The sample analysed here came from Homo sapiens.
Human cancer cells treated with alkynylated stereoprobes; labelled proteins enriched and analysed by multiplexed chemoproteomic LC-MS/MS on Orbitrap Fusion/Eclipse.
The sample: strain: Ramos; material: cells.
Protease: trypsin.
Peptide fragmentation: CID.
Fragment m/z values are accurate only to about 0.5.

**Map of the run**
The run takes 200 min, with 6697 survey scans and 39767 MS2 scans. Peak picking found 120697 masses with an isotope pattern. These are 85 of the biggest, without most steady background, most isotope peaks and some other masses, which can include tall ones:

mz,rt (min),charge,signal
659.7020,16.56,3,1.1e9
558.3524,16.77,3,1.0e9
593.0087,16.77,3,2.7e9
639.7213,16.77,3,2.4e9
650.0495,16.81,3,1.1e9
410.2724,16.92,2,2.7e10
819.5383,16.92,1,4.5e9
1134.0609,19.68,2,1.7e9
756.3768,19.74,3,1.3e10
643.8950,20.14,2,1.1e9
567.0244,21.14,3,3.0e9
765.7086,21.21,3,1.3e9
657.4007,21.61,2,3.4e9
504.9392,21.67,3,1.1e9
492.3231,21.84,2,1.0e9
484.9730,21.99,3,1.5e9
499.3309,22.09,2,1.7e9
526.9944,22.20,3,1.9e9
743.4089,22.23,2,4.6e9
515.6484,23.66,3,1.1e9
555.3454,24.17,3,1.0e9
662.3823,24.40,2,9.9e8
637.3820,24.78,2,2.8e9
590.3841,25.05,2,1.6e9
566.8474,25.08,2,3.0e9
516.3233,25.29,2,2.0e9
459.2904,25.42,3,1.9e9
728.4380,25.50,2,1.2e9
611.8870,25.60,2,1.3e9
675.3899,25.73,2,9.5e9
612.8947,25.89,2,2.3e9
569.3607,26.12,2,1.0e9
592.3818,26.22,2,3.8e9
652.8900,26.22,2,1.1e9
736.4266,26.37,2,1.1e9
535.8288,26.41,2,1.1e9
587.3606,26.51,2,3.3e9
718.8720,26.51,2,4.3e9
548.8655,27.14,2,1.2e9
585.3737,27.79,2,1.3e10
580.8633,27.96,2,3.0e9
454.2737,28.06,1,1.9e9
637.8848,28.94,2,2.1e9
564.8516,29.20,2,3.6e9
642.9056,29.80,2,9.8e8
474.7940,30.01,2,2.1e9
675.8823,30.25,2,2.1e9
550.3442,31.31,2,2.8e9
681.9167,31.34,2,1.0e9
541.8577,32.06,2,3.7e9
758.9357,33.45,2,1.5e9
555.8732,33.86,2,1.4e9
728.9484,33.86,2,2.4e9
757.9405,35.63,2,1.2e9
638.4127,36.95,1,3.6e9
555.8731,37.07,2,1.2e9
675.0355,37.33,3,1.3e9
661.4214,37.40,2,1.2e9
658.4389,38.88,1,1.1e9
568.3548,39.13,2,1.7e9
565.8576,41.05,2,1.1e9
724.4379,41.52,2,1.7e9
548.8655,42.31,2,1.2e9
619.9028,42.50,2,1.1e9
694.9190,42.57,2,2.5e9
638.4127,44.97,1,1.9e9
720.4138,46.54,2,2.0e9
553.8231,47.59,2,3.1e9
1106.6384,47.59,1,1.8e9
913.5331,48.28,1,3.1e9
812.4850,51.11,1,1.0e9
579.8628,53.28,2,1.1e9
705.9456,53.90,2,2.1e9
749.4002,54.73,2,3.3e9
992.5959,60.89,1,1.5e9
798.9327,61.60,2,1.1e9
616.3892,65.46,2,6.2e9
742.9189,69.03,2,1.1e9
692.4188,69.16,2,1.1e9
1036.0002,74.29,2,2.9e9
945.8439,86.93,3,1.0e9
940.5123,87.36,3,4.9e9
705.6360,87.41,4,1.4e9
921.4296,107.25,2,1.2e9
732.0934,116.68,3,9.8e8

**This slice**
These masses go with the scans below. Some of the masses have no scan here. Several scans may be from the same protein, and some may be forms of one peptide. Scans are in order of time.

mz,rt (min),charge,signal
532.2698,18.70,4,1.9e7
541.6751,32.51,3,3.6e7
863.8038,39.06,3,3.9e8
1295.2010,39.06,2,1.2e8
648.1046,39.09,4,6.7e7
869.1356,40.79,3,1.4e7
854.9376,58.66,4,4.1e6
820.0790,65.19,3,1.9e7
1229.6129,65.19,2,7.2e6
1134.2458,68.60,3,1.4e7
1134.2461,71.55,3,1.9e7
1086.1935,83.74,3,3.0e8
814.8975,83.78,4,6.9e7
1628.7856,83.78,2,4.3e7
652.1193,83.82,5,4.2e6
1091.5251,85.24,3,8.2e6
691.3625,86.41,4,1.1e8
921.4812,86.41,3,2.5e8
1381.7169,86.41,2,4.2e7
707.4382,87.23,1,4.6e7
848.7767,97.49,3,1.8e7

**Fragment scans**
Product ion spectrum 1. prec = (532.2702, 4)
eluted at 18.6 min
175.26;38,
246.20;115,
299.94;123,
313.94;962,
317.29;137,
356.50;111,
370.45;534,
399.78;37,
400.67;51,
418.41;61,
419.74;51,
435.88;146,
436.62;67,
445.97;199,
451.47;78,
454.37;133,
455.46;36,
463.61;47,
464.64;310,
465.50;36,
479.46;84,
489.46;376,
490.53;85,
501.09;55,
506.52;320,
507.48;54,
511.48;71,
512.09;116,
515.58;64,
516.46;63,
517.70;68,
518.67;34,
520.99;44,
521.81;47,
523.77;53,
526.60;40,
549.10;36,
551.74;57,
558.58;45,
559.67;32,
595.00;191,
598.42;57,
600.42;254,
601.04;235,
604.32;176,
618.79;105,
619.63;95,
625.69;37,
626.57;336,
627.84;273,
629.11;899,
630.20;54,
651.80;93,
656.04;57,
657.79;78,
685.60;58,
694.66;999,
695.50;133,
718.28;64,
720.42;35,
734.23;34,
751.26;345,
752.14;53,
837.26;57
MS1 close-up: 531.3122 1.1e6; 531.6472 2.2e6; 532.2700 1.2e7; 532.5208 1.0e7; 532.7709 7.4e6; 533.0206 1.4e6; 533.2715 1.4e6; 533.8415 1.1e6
Suggested sequence: (+304.21)-IAHIMGPPDRC(+47.98)EHAAR (prob. 85%)
Annotated peaks: 175.26 y1, 246.20 y2, 313.94 b3 2+, 317.29 y3, 370.45 b4 2+, 418.41 b1, 435.88 b5 2+, 445.97 y7 2+, 454.37 y4, 455.46 y4 isotope, 464.64 b6 2+, 489.46 b2, 490.53 b2 isotope, 600.42 y10 2+, 604.32 b13 3+, 618.79 b9 2+, 626.57 b3, 627.84 b14 3+, 629.11 y11 2+, 651.80 b15 3+, 694.66 y12 2+, 751.26 y13 2+

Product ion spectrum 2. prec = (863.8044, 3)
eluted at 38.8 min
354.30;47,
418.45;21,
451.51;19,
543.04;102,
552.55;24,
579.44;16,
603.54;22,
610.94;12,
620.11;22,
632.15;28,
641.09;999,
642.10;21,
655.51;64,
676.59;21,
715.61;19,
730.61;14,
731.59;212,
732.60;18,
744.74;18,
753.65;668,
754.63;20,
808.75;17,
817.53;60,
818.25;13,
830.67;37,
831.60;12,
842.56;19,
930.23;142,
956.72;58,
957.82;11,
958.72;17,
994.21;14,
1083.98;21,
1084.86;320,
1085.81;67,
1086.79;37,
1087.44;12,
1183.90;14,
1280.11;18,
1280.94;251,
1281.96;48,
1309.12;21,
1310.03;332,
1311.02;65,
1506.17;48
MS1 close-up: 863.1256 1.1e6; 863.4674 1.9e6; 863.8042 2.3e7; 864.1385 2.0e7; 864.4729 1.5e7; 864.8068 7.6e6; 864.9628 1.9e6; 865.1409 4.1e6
Suggested sequence: (+304.21)-IGQQPQQPGAPPQQDYTK(+304.21) (prob. 99%)
Annotated peaks: 418.45 b1, 451.51 y1, 543.04 b7 2+, 552.55 y2, 603.54 b3, 620.11 b9 2+, 641.09 y8 2+, 655.51 b10 2+, 676.59 y9 2+, 715.61 y3, 731.59 b4, 732.60 b4 isotope, 753.65 y11 2+, 817.53 y12 2+, 830.67 y4, 831.60 y4 isotope, 930.23 y14 2+, 956.72 b6, 957.82 b6 isotope, 958.72 y5, 1084.86 b7, 1085.81 b7 isotope, 1280.94 y8, 1281.96 y8 isotope, 1310.03 b10, 1311.02 b10 isotope, 1506.17 y11

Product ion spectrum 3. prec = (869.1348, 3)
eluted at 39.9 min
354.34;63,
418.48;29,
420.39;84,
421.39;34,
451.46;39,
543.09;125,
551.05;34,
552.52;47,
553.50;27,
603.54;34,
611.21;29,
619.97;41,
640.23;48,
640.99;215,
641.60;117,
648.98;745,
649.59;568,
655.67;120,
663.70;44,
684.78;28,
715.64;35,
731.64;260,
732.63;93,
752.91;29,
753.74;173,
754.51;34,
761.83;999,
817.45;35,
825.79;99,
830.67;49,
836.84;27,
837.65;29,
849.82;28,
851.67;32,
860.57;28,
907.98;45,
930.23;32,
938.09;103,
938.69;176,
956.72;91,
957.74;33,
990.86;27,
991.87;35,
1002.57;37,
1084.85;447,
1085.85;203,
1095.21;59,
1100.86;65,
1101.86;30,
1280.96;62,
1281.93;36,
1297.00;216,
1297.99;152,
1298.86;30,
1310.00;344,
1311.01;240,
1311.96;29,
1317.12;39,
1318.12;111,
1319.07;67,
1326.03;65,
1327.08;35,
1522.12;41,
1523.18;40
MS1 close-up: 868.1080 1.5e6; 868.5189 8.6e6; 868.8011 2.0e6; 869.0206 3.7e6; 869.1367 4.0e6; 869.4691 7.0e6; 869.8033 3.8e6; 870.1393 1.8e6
Suggested sequence: (+304.21)-IGQQPQQPGAPP(+15.99)QQDYTK(+304.21) (prob. 30%) or (+304.21)-IGQQPQQPGAP(+15.99)PQQDYTK(+304.21) (prob. 30%) or (+304.21)-IGQQPQQP(+15.99)GAPPQQDYTK(+304.21) (prob. 10%)
Annotated peaks under the best match: 418.48 b1, 451.46 y1, 543.09 b7 2+, 552.52 y2, 603.54 b3, 611.21 b9-H2O 2+, 619.97 b9 2+, 648.98 y8 2+, 655.67 b10 2+, 684.78 y9 2+, 715.64 y3, 731.64 b4, 732.63 b4 isotope, 761.83 y11 2+, 825.79 y12 2+, 830.67 y4, 938.09 y14 2+, 956.72 b6, 957.74 b6 isotope, 1084.85 b7, 1085.85 b7 isotope, 1297.00 y8, 1297.99 y8 isotope, 1310.00 b10, 1311.01 b10 isotope, 1522.12 y11, 1523.18 y11 isotope

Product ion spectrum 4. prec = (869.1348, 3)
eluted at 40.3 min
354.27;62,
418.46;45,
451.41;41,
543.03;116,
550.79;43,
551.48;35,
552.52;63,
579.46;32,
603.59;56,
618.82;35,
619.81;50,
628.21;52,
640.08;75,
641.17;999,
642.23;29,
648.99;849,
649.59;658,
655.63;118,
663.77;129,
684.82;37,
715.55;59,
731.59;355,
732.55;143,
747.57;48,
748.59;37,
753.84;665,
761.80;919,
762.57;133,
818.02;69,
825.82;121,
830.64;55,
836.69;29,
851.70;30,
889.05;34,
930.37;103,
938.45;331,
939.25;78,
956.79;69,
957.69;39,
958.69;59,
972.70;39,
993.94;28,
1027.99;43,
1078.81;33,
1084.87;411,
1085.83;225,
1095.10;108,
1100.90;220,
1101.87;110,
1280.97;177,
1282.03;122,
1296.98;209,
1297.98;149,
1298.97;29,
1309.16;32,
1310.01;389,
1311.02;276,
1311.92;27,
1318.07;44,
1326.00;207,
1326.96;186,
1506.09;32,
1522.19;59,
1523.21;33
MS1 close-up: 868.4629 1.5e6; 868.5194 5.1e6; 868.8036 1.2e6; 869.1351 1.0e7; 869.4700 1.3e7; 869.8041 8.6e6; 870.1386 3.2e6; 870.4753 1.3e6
Suggested sequence: (+304.21)-IGQQPQQP(+15.99)GAPPQQDYTK(+304.21) (prob. 35%) or (+304.21)-IGQQPQQPGAPP(+15.99)QQDYTK(+304.21) (prob. 20%) or (+304.21)-IGQQPQQPGAP(+15.99)PQQDYTK(+304.21) (prob. 20%)
Annotated peaks under the best match: 418.46 b1, 451.41 y1, 543.03 b7 2+, 552.52 y2, 603.59 b3, 628.21 b9 2+, 641.17 y8 2+, 663.77 b10 2+, 715.55 y3, 731.59 b4, 732.55 b4 isotope, 761.80 y11 2+, 825.82 y12 2+, 830.64 y4, 938.45 y14 2+, 956.79 b6, 957.69 b6 isotope, 958.69 y5, 1027.99 b16 2+, 1084.87 b7, 1085.83 b7 isotope, 1280.97 y8, 1282.03 y8 isotope, 1326.00 b10, 1326.96 b10 isotope, 1522.19 y11, 1523.21 y11 isotope

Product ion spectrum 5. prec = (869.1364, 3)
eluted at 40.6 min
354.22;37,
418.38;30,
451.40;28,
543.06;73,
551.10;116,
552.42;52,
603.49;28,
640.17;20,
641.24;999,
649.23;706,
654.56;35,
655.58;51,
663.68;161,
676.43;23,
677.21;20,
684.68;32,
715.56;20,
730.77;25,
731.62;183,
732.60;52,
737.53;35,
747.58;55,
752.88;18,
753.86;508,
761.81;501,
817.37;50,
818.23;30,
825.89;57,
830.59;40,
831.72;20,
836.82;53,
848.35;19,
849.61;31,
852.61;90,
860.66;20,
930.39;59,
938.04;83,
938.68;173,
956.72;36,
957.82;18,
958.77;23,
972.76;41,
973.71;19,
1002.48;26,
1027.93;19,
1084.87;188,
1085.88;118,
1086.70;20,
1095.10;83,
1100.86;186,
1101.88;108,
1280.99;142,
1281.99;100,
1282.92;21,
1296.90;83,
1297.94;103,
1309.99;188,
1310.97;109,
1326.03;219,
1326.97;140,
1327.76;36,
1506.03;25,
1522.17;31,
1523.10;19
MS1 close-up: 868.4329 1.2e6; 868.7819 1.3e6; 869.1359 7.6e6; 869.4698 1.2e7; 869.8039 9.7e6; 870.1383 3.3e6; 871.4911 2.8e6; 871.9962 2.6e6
Suggested sequence: (+304.21)-IGQQPQQP(+15.99)GAPPQQDYTK(+304.21) (prob. 50%) or (+304.21)-IGQQP(+15.99)QQPGAPPQQDYTK(+304.21) (prob. 15%)
Annotated peaks under the best match: 418.38 b1, 451.40 y1, 552.42 y2, 603.49 b3, 641.24 y8 2+, 654.56 b10-H2O 2+, 663.68 b10 2+, 715.56 y3, 731.62 b4, 732.60 b4 isotope, 761.81 y11 2+, 825.89 y12 2+, 830.59 y4, 831.72 y4 isotope, 956.72 b6, 957.82 b6 isotope, 958.77 y5, 1002.48 y15 2+, 1084.87 b7, 1085.88 b7 isotope, 1280.99 y8, 1281.99 y8 isotope, 1326.03 b10, 1326.97 b10 isotope, 1522.17 y11, 1523.10 y11 isotope

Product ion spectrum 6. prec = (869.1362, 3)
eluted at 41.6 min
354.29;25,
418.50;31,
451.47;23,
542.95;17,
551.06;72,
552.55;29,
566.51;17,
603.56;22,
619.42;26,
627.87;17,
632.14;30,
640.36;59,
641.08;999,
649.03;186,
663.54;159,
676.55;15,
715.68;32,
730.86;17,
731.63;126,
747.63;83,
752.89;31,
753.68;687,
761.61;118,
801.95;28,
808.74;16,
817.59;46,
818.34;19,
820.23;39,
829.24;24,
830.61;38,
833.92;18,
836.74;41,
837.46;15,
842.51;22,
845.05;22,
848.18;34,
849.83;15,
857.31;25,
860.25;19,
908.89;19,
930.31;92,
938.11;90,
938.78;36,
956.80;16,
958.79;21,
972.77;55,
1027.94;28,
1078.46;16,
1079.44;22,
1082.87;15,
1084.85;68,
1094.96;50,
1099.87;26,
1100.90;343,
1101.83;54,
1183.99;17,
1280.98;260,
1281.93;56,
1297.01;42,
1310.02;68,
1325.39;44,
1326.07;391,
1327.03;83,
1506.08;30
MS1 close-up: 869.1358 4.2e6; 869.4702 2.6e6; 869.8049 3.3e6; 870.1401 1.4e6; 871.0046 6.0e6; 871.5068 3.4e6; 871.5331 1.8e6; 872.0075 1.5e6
Compared with scan 2, this peptide measures about 16.00 Da heavier. Shared peaks include scan 2's y3, y4, y5, y8, y8 2+, y11, y11 2+ and y12 2+. Moved by the same mass, divided by the ion's charge: scan 2's b6 to 972.77, b7 to 1100.90, b10 to 1326.07, b10 2+ to 663.54, y14 2+ to 938.11.
Suggested sequence: (+304.21)-IGQQP(+15.99)QQPGAPPQQDYTK(+304.21) (prob. 50%) or (+304.21)-IGQQPQQP(+15.99)GAPPQQDYTK(+304.21) (prob. 20%)
Annotated peaks under the best match: 418.50 b1, 451.47 y1, 552.55 y2, 603.56 b3, 641.08 y8 2+, 663.54 b10 2+, 715.68 y3, 731.63 b4, 753.68 y11 2+, 817.59 y12 2+, 830.61 y4, 938.11 y14 2+, 958.79 y5, 972.77 b6, 1027.94 b16 2+, 1094.96 y17 2+, 1100.90 b7, 1101.83 b7 isotope, 1280.98 y8, 1281.93 y8 isotope, 1326.07 b10, 1327.03 b10 isotope, 1506.08 y11

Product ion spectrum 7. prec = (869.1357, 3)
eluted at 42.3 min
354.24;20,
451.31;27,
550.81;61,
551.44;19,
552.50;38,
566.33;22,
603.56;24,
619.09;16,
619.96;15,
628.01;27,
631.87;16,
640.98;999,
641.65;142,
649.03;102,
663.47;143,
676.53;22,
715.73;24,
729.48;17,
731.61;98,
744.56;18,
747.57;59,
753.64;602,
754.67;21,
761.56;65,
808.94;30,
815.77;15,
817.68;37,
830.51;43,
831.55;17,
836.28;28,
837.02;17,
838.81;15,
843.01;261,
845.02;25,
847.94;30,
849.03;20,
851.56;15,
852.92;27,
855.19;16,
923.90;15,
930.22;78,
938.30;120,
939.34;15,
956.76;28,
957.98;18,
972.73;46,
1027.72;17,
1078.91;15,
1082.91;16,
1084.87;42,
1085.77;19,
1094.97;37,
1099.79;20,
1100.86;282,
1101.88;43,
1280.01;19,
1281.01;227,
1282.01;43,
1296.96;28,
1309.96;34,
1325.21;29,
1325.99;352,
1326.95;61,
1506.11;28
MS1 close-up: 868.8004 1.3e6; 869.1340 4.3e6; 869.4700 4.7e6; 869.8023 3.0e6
Against scan 2, this peptide measures about 15.99 Da heavier. Shared peaks include that scan's y3, y4, y8, y8 2+, y9 2+, y11, y11 2+ and y12 2+. Moved by the same mass, divided by the ion's charge: that scan's b6 to 972.73, b7 to 1100.86, b9 2+ to 628.01, b10 to 1325.99, b10 2+ to 663.47.
Suggested sequence: (+304.21)-IGQQP(+15.99)QQPGAPPQQDYTK(+304.21) (prob. 60%) or (+304.21)-IGQQPQQP(+15.99)GAPPQQDYTK(+304.21) (prob. 5%)
Annotated peaks under the best match: 451.31 y1, 552.50 y2, 603.56 b3, 628.01 b9 2+, 640.98 y8 2+, 663.47 b10 2+, 676.53 y9 2+, 715.73 y3, 731.61 b4, 753.64 y11 2+, 817.68 y12 2+, 830.51 y4, 831.55 y4 isotope, 938.30 y14 2+, 972.73 b6, 1094.97 y17 2+, 1100.86 b7, 1101.88 b7 isotope, 1281.01 y8, 1282.01 y8 isotope, 1325.99 b10, 1326.95 b10 isotope, 1506.11 y11

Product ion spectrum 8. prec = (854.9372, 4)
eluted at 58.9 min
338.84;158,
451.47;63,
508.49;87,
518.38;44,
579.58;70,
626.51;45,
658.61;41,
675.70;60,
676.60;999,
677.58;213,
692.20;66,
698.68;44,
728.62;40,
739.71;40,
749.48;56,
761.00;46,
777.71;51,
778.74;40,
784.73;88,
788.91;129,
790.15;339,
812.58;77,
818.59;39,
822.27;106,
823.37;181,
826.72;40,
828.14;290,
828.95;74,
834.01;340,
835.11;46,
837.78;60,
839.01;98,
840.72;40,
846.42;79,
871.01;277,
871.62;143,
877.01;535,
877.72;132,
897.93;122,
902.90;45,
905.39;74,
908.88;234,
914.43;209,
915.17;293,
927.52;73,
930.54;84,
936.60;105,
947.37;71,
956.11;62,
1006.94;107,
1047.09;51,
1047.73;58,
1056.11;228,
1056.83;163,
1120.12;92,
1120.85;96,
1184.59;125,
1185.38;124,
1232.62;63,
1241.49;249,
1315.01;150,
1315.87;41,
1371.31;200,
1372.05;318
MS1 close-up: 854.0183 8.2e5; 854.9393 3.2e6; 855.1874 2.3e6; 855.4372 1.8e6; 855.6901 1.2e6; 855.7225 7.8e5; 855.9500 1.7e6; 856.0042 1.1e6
Suggested sequence: (+304.21)-GGPPGQFHDNAN(+0.98)GGQNGTVQEIM(+15.99)IPAGK(+304.21) (prob. 55%) or (+304.21)-GGPPGQFHDN(+0.98)ANGGQNGTVQEIM(+15.99)IPAGK(+304.21) (prob. 20%) or (+304.21)-GGPPGQ(+0.98)FHDNANGGQNGTVQEIM(+15.99)IPAGK(+304.21) (prob. 10%) or (+304.21)-GGPPGQFHDNANGGQN(+0.98)GTVQEIM(+15.99)IPAGK(+304.21) (prob. 5%)
Annotated peaks under the best match: 338.84 y4 2+, 451.47 y1, 508.49 y2, 676.60 y4, 677.58 y4 isotope, 749.48 b12 2+, 936.60 y6, 956.11 b17 2+, 1006.94 b18 2+, 1047.09 b19-H2O 2+, 1056.11 b19 2+, 1120.12 b20 2+, 1184.59 b21 2+, 1241.49 b22 2+, 1315.01 b23 2+, 1371.31 b24 2+

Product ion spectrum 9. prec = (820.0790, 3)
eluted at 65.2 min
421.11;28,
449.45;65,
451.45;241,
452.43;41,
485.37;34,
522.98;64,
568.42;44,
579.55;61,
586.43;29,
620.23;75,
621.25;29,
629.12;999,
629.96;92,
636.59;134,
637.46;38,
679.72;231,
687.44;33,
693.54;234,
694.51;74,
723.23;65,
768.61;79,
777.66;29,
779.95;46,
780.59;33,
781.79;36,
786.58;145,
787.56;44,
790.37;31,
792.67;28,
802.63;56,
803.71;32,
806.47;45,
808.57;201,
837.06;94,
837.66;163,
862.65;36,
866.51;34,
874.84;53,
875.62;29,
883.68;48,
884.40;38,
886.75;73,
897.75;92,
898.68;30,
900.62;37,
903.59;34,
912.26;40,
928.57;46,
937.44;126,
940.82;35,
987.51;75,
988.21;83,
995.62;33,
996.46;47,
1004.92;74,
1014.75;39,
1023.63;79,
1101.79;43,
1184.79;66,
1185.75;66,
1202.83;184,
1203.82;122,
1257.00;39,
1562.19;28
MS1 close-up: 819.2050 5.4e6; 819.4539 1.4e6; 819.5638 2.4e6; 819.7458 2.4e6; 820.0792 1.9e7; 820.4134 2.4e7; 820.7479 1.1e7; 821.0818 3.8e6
Suggested sequence: IGGDAATTVNNSTPDFGFGGQK(+304.21) (prob. 99%)
Annotated peaks: 449.45 y6 2+, 451.45 y1, 452.43 y1 isotope, 485.37 b6, 522.98 y7 2+, 568.42 b7-H2O, 579.55 y2, 586.43 b7, 629.12 y9 2+, 636.59 y3, 637.46 y3 isotope, 679.72 y10 2+, 687.44 b8, 693.54 y4, 694.51 y4 isotope, 723.23 y11 2+, 768.61 b9-H2O, 786.58 b9, 787.56 b9 isotope, 837.06 y13 2+, 886.75 y14 2+, 897.75 y6, 898.68 y6 isotope, 900.62 b10, 912.26 b19 2+, 937.44 y15 2+, 995.62 b21-H2O 2+, 1101.79 b12, 1202.83 b13, 1203.82 b13 isotope

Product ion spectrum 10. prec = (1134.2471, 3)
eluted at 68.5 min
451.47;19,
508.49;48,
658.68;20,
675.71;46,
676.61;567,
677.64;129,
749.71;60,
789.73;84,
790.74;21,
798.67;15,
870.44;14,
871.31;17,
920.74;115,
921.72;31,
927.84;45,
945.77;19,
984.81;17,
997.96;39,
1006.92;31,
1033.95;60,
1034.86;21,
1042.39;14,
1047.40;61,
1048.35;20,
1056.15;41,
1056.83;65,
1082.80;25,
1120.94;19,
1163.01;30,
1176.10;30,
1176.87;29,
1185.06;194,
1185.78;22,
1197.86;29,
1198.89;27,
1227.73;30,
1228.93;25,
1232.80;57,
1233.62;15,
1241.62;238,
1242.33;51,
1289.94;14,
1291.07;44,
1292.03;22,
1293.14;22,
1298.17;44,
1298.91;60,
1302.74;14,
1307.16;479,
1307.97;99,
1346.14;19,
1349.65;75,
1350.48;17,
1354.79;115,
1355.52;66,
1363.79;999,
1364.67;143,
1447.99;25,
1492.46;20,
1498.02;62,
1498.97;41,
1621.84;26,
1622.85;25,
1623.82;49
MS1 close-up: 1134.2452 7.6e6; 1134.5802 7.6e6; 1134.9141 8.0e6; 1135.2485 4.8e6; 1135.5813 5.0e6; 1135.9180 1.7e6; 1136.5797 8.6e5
Suggested sequence: (+304.21)-GGPPGQFHDNAN(+0.98)GGQNGTVQEIMIPAGK(+304.21) (prob. 75%) or (+304.21)-GGPPGQFHDN(+0.98)ANGGQNGTVQEIMIPAGK(+304.21) (prob. 10%) or (+304.21)-GGPPGQFHDNANGGQN(+0.98)GTVQEIMIPAGK(+304.21) (prob. 5%)
Annotated peaks under the best match: 451.47 y1, 508.49 y2, 658.68 y4-H2O, 676.61 y4, 677.64 y4 isotope, 749.71 b12 2+, 789.73 y5, 790.74 y5 isotope, 920.74 y6, 921.72 y6 isotope, 1033.95 y7, 1034.86 y7 isotope, 1056.15 b19 2+, 1082.80 b8, 1197.86 b9, 1198.89 b9 isotope, 1498.02 b12, 1498.97 b12 isotope

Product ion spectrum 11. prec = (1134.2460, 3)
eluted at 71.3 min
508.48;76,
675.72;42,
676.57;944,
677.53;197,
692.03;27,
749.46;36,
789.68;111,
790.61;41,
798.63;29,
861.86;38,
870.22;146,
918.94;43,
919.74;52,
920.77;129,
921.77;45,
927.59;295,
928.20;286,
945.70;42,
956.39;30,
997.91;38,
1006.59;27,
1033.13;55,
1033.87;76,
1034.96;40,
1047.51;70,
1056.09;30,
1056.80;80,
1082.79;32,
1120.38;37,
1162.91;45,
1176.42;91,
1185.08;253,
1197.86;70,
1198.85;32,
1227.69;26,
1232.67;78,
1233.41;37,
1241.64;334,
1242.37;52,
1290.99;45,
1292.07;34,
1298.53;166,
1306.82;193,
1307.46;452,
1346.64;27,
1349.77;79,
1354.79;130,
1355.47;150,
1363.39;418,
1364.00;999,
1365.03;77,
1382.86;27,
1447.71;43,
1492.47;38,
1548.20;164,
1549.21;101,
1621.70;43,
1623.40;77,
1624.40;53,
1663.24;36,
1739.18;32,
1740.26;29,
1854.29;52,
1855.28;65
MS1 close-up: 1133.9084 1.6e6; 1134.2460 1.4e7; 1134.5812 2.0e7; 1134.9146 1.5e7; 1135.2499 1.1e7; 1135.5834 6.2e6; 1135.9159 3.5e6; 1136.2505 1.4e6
Suggested sequence: (+304.21)-GGPPGQFHDNAN(+0.98)GGQNGTVQEIMIPAGK(+304.21) (prob. 60%) or (+304.21)-GGPPGQFHDNANGGQN(+0.98)GTVQEIMIPAGK(+304.21) (prob. 30%)
Annotated peaks under the best match: 508.48 y2, 676.57 y4, 677.53 y4 isotope, 692.03 b11 2+, 789.68 y5, 790.61 y5 isotope, 798.63 b6, 920.77 y6, 921.77 y6 isotope, 927.59 b16 2+ or b7-H2O, 945.70 b7, 1006.59 b18 2+, 1033.87 y7, 1034.96 y7 isotope, 1056.09 b19 2+, 1082.79 b8, 1120.38 b20 2+, 1162.91 y8, 1197.86 b9, 1198.85 b9 isotope, 1290.99 y9, 1292.07 y9 isotope, 1306.82 b23 2+, 1363.39 b24 2+, 1382.86 b11, 1548.20 y12, 1549.21 y12 isotope

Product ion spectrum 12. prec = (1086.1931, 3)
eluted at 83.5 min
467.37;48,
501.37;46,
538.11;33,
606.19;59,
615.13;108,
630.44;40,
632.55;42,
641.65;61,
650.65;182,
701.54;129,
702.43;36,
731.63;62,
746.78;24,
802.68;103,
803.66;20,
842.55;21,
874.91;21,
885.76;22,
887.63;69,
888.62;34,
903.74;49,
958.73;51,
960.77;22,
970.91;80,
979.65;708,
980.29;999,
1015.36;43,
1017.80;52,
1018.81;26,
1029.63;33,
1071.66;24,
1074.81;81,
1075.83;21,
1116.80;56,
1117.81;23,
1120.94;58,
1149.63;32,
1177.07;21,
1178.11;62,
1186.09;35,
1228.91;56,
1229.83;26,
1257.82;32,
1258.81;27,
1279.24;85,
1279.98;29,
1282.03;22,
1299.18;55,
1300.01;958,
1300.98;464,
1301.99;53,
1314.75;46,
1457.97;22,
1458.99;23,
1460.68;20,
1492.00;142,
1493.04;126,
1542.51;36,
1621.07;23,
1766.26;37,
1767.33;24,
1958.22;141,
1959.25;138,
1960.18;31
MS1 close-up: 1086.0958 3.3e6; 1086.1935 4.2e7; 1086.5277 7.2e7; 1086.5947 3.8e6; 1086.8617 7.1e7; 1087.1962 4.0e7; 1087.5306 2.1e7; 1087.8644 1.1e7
Suggested sequence: (+304.21)-QAQVATGGGPGAPPGSQPDYSAAWAEYYR (prob. 99%)
Annotated peaks: 501.37 y3, 615.13 b11 2+, 630.44 y4, 632.55 b3, 650.65 b12 2+, 701.54 y5, 702.43 y5 isotope, 731.63 b4, 802.68 b5, 803.66 b5 isotope, 885.76 b6-H2O, 887.63 y6, 888.62 y6 isotope, 903.74 b6, 958.73 y7, 960.77 b7, 979.65 y17 2+, 1015.36 y18 2+, 1017.80 b8, 1018.81 b8 isotope, 1029.63 y8, 1074.81 b9, 1075.83 b9 isotope, 1116.80 y9, 1117.81 y9 isotope, 1120.94 y21 2+, 1228.91 b11, 1229.83 b11 isotope, 1300.01 b12, 1300.98 b12 isotope, 1492.00 y12, 1493.04 y12 isotope, 1621.07 b16-NH3, 1766.26 b17, 1767.33 b17 isotope, 1958.22 y17, 1959.25 y17 isotope

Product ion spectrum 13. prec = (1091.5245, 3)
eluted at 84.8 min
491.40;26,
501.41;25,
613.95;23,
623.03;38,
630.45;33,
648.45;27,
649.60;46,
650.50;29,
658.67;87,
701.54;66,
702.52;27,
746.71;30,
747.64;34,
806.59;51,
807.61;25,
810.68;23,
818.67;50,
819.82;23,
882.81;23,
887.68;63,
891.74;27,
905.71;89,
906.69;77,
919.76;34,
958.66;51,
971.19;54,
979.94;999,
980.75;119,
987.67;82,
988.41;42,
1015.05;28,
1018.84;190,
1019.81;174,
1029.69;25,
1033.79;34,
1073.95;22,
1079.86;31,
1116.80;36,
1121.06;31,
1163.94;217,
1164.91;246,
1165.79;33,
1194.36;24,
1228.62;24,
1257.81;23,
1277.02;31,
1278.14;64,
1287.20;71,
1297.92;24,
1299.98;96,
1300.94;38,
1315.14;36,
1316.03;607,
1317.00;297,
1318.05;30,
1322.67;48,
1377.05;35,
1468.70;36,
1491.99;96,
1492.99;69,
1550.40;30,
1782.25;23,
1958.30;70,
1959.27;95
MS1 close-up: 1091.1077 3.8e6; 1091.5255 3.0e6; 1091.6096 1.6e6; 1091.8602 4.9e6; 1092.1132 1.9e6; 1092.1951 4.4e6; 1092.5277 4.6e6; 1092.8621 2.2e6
Suggested sequence: no reliable match

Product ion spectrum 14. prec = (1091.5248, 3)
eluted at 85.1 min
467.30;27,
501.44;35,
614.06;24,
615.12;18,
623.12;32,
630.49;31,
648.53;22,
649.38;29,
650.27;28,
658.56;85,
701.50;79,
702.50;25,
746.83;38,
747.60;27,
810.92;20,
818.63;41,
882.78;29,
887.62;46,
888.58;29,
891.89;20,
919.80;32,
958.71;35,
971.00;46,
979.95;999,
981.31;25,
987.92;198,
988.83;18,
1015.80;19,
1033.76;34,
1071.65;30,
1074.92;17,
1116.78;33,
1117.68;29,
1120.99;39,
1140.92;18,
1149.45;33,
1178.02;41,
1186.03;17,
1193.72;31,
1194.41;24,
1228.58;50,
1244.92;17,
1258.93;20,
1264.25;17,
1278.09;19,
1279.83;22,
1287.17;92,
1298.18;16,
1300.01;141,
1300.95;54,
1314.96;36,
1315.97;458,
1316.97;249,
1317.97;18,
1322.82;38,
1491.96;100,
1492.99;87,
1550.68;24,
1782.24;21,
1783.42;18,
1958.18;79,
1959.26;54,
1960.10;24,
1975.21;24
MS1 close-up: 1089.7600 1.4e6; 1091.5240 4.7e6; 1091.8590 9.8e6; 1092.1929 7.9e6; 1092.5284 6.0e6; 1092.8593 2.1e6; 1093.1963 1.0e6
Suggested sequence: none found

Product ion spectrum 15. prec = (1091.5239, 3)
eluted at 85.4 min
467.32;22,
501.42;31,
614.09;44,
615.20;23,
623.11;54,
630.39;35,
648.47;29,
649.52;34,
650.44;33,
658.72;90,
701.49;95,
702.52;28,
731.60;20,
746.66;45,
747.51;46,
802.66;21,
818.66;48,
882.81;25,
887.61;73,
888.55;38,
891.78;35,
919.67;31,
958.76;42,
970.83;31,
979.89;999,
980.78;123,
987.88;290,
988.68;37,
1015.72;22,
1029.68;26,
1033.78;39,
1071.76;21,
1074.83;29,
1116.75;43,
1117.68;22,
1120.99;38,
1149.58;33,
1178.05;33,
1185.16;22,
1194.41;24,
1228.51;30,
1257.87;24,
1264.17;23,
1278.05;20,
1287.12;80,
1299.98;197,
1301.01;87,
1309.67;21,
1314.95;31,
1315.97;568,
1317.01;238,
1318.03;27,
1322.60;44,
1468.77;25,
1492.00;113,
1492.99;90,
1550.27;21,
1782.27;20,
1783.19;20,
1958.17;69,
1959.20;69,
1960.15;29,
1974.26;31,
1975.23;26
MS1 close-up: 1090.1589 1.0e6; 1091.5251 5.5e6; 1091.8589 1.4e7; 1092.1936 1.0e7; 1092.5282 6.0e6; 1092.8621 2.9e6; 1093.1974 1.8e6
Suggested sequence: unidentified

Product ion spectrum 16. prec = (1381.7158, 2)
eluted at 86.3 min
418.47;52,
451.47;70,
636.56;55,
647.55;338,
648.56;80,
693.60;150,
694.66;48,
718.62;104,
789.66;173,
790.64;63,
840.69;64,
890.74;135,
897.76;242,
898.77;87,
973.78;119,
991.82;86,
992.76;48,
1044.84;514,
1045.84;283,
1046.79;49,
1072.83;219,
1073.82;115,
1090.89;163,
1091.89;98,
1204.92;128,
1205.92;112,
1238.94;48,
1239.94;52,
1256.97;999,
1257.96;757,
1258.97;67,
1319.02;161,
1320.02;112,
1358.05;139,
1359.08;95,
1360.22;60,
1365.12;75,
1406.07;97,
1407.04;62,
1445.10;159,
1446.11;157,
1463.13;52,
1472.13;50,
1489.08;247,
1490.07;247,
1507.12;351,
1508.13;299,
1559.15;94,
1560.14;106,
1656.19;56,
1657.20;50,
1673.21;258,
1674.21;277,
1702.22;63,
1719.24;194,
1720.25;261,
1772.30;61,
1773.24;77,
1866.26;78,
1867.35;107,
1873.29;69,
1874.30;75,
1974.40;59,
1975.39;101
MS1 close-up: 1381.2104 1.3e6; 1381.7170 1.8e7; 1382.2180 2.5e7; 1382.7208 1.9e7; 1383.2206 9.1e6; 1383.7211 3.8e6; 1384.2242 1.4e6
Relative to scan 9, this peptide measures about 304.20 Da heavier. The peaks in common include that scan's y1, y3, y4 and y6. Shifted by that mass: that scan's b6 to 789.66, b7 to 890.74, b8 to 991.82, b9 to 1090.89, b10 to 1204.92.
Suggested sequence: (+304.21)-IGGDAATTVNNSTPDFGFGGQK(+304.21) (prob. 99%)
Annotated peaks: 418.47 b1, 451.47 y1, 636.56 y3, 647.55 b4, 648.56 b4 isotope, 693.60 y4, 694.66 y4 isotope, 718.62 b5, 789.66 b6, 790.64 b6 isotope, 840.69 y5, 890.74 b7, 897.76 y6, 898.77 y6 isotope, 973.78 b8-H2O, 991.82 b8, 992.76 b8 isotope, 1044.84 y7, 1045.84 y7 isotope, 1072.83 b9-H2O, 1073.82 b9-H2O isotope, 1090.89 b9, 1091.89 b9 isotope, 1204.92 b10, 1205.92 b10 isotope, 1238.94 y9-H2O, 1239.94 y9-NH3, 1256.97 y9, 1257.96 y9 isotope, 1319.02 b11, 1320.02 b11 isotope, 1358.05 y10, 1359.08 y10 isotope, 1406.07 b12, 1407.04 b12 isotope, 1445.10 y11, 1446.11 y11 isotope, 1489.08 b13-H2O, 1490.07 b13-NH3, 1507.12 b13, 1508.13 b13 isotope, 1559.15 y12, 1560.14 y12 isotope, 1656.19 y13-NH3, 1657.20 y13-NH3 isotope, 1673.21 y13, 1674.21 y13 isotope, 1702.22 b15-NH3, 1719.24 b15, 1772.30 y14, 1773.24 y14 isotope, 1866.26 b16, 1867.35 b16 isotope, 1873.29 y15, 1874.30 y15 isotope, 1974.40 y16

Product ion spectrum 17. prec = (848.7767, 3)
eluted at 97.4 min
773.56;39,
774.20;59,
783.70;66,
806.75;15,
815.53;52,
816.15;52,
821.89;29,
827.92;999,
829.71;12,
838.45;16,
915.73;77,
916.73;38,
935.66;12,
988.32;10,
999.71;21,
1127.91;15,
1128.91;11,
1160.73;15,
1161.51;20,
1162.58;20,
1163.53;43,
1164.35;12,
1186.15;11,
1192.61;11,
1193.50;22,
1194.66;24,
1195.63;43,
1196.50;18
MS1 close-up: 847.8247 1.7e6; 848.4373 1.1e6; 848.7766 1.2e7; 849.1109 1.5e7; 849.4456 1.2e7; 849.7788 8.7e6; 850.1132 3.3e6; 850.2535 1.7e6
Suggested sequence: (+304.21)-TSM(+15.99)TEEYRVPDGMVGLIIGR (prob. 90%)
Annotated peaks: 773.56 y14 2+, 815.53 b11 2+, 915.73 y9, 916.73 y9 isotope, 999.71 b6

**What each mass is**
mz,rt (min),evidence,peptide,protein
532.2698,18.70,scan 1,(+304.21)-IAHIMGPPDRC(+47.98)EHAAR,KHSRP
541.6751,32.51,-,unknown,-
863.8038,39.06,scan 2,(+304.21)-IGQQPQQPGAPPQQDYTK(+304.21),KHSRP
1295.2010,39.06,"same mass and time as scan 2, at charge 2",(+304.21)-IGQQPQQPGAPPQQDYTK(+304.21),KHSRP
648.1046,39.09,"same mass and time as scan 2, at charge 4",(+304.21)-IGQQPQQPGAPPQQDYTK(+304.21),KHSRP
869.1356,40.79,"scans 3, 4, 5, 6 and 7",(+304.21)-IGQQP(+15.99)QQPGAPPQQDYTK(+304.21) (uncertain),"KHSRP, if the peptide is right"
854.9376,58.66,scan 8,(+304.21)-GGPPGQFHDNAN(+0.98)GGQNGTVQEIM(+15.99)IPAGK(+304.21) (site uncertain),KHSRP
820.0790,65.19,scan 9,IGGDAATTVNNSTPDFGFGGQK(+304.21),KHSRP
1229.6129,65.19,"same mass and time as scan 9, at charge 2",IGGDAATTVNNSTPDFGFGGQK(+304.21),KHSRP
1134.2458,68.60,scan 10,(+304.21)-GGPPGQFHDNAN(+0.98)GGQNGTVQEIMIPAGK(+304.21) (site uncertain),KHSRP
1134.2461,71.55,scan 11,(+304.21)-GGPPGQFHDNAN(+0.98)GGQNGTVQEIMIPAGK(+304.21) (site uncertain),KHSRP
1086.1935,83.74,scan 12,(+304.21)-QAQVATGGGPGAPPGSQPDYSAAWAEYYR,KHSRP
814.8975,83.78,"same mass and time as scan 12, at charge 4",(+304.21)-QAQVATGGGPGAPPGSQPDYSAAWAEYYR,KHSRP
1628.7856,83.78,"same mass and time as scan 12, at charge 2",(+304.21)-QAQVATGGGPGAPPGSQPDYSAAWAEYYR,KHSRP
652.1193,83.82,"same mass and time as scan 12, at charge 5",(+304.21)-QAQVATGGGPGAPPGSQPDYSAAWAEYYR,KHSRP
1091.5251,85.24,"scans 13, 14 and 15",unknown,-
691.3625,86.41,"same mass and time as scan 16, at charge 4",(+304.21)-IGGDAATTVNNSTPDFGFGGQK(+304.21),KHSRP
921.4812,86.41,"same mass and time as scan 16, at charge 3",(+304.21)-IGGDAATTVNNSTPDFGFGGQK(+304.21),KHSRP
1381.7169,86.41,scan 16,(+304.21)-IGGDAATTVNNSTPDFGFGGQK(+304.21),KHSRP
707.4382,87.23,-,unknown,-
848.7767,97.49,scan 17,(+304.21)-TSM(+15.99)TEEYRVPDGMVGLIIGR,KHSRP

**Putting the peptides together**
- Scans 1, 2, 8, 9, 10, 11, 12, 16 and 17: 6 peptides of Far upstream element-binding protein 2 (KHSRP, Q92945). These scans cover residues 88-109, 143-162, 217-244, 369-384, 629-646 and 655-683 of its 711 residues. Scans 3, 4, 5, 6 and 7 may belong here too.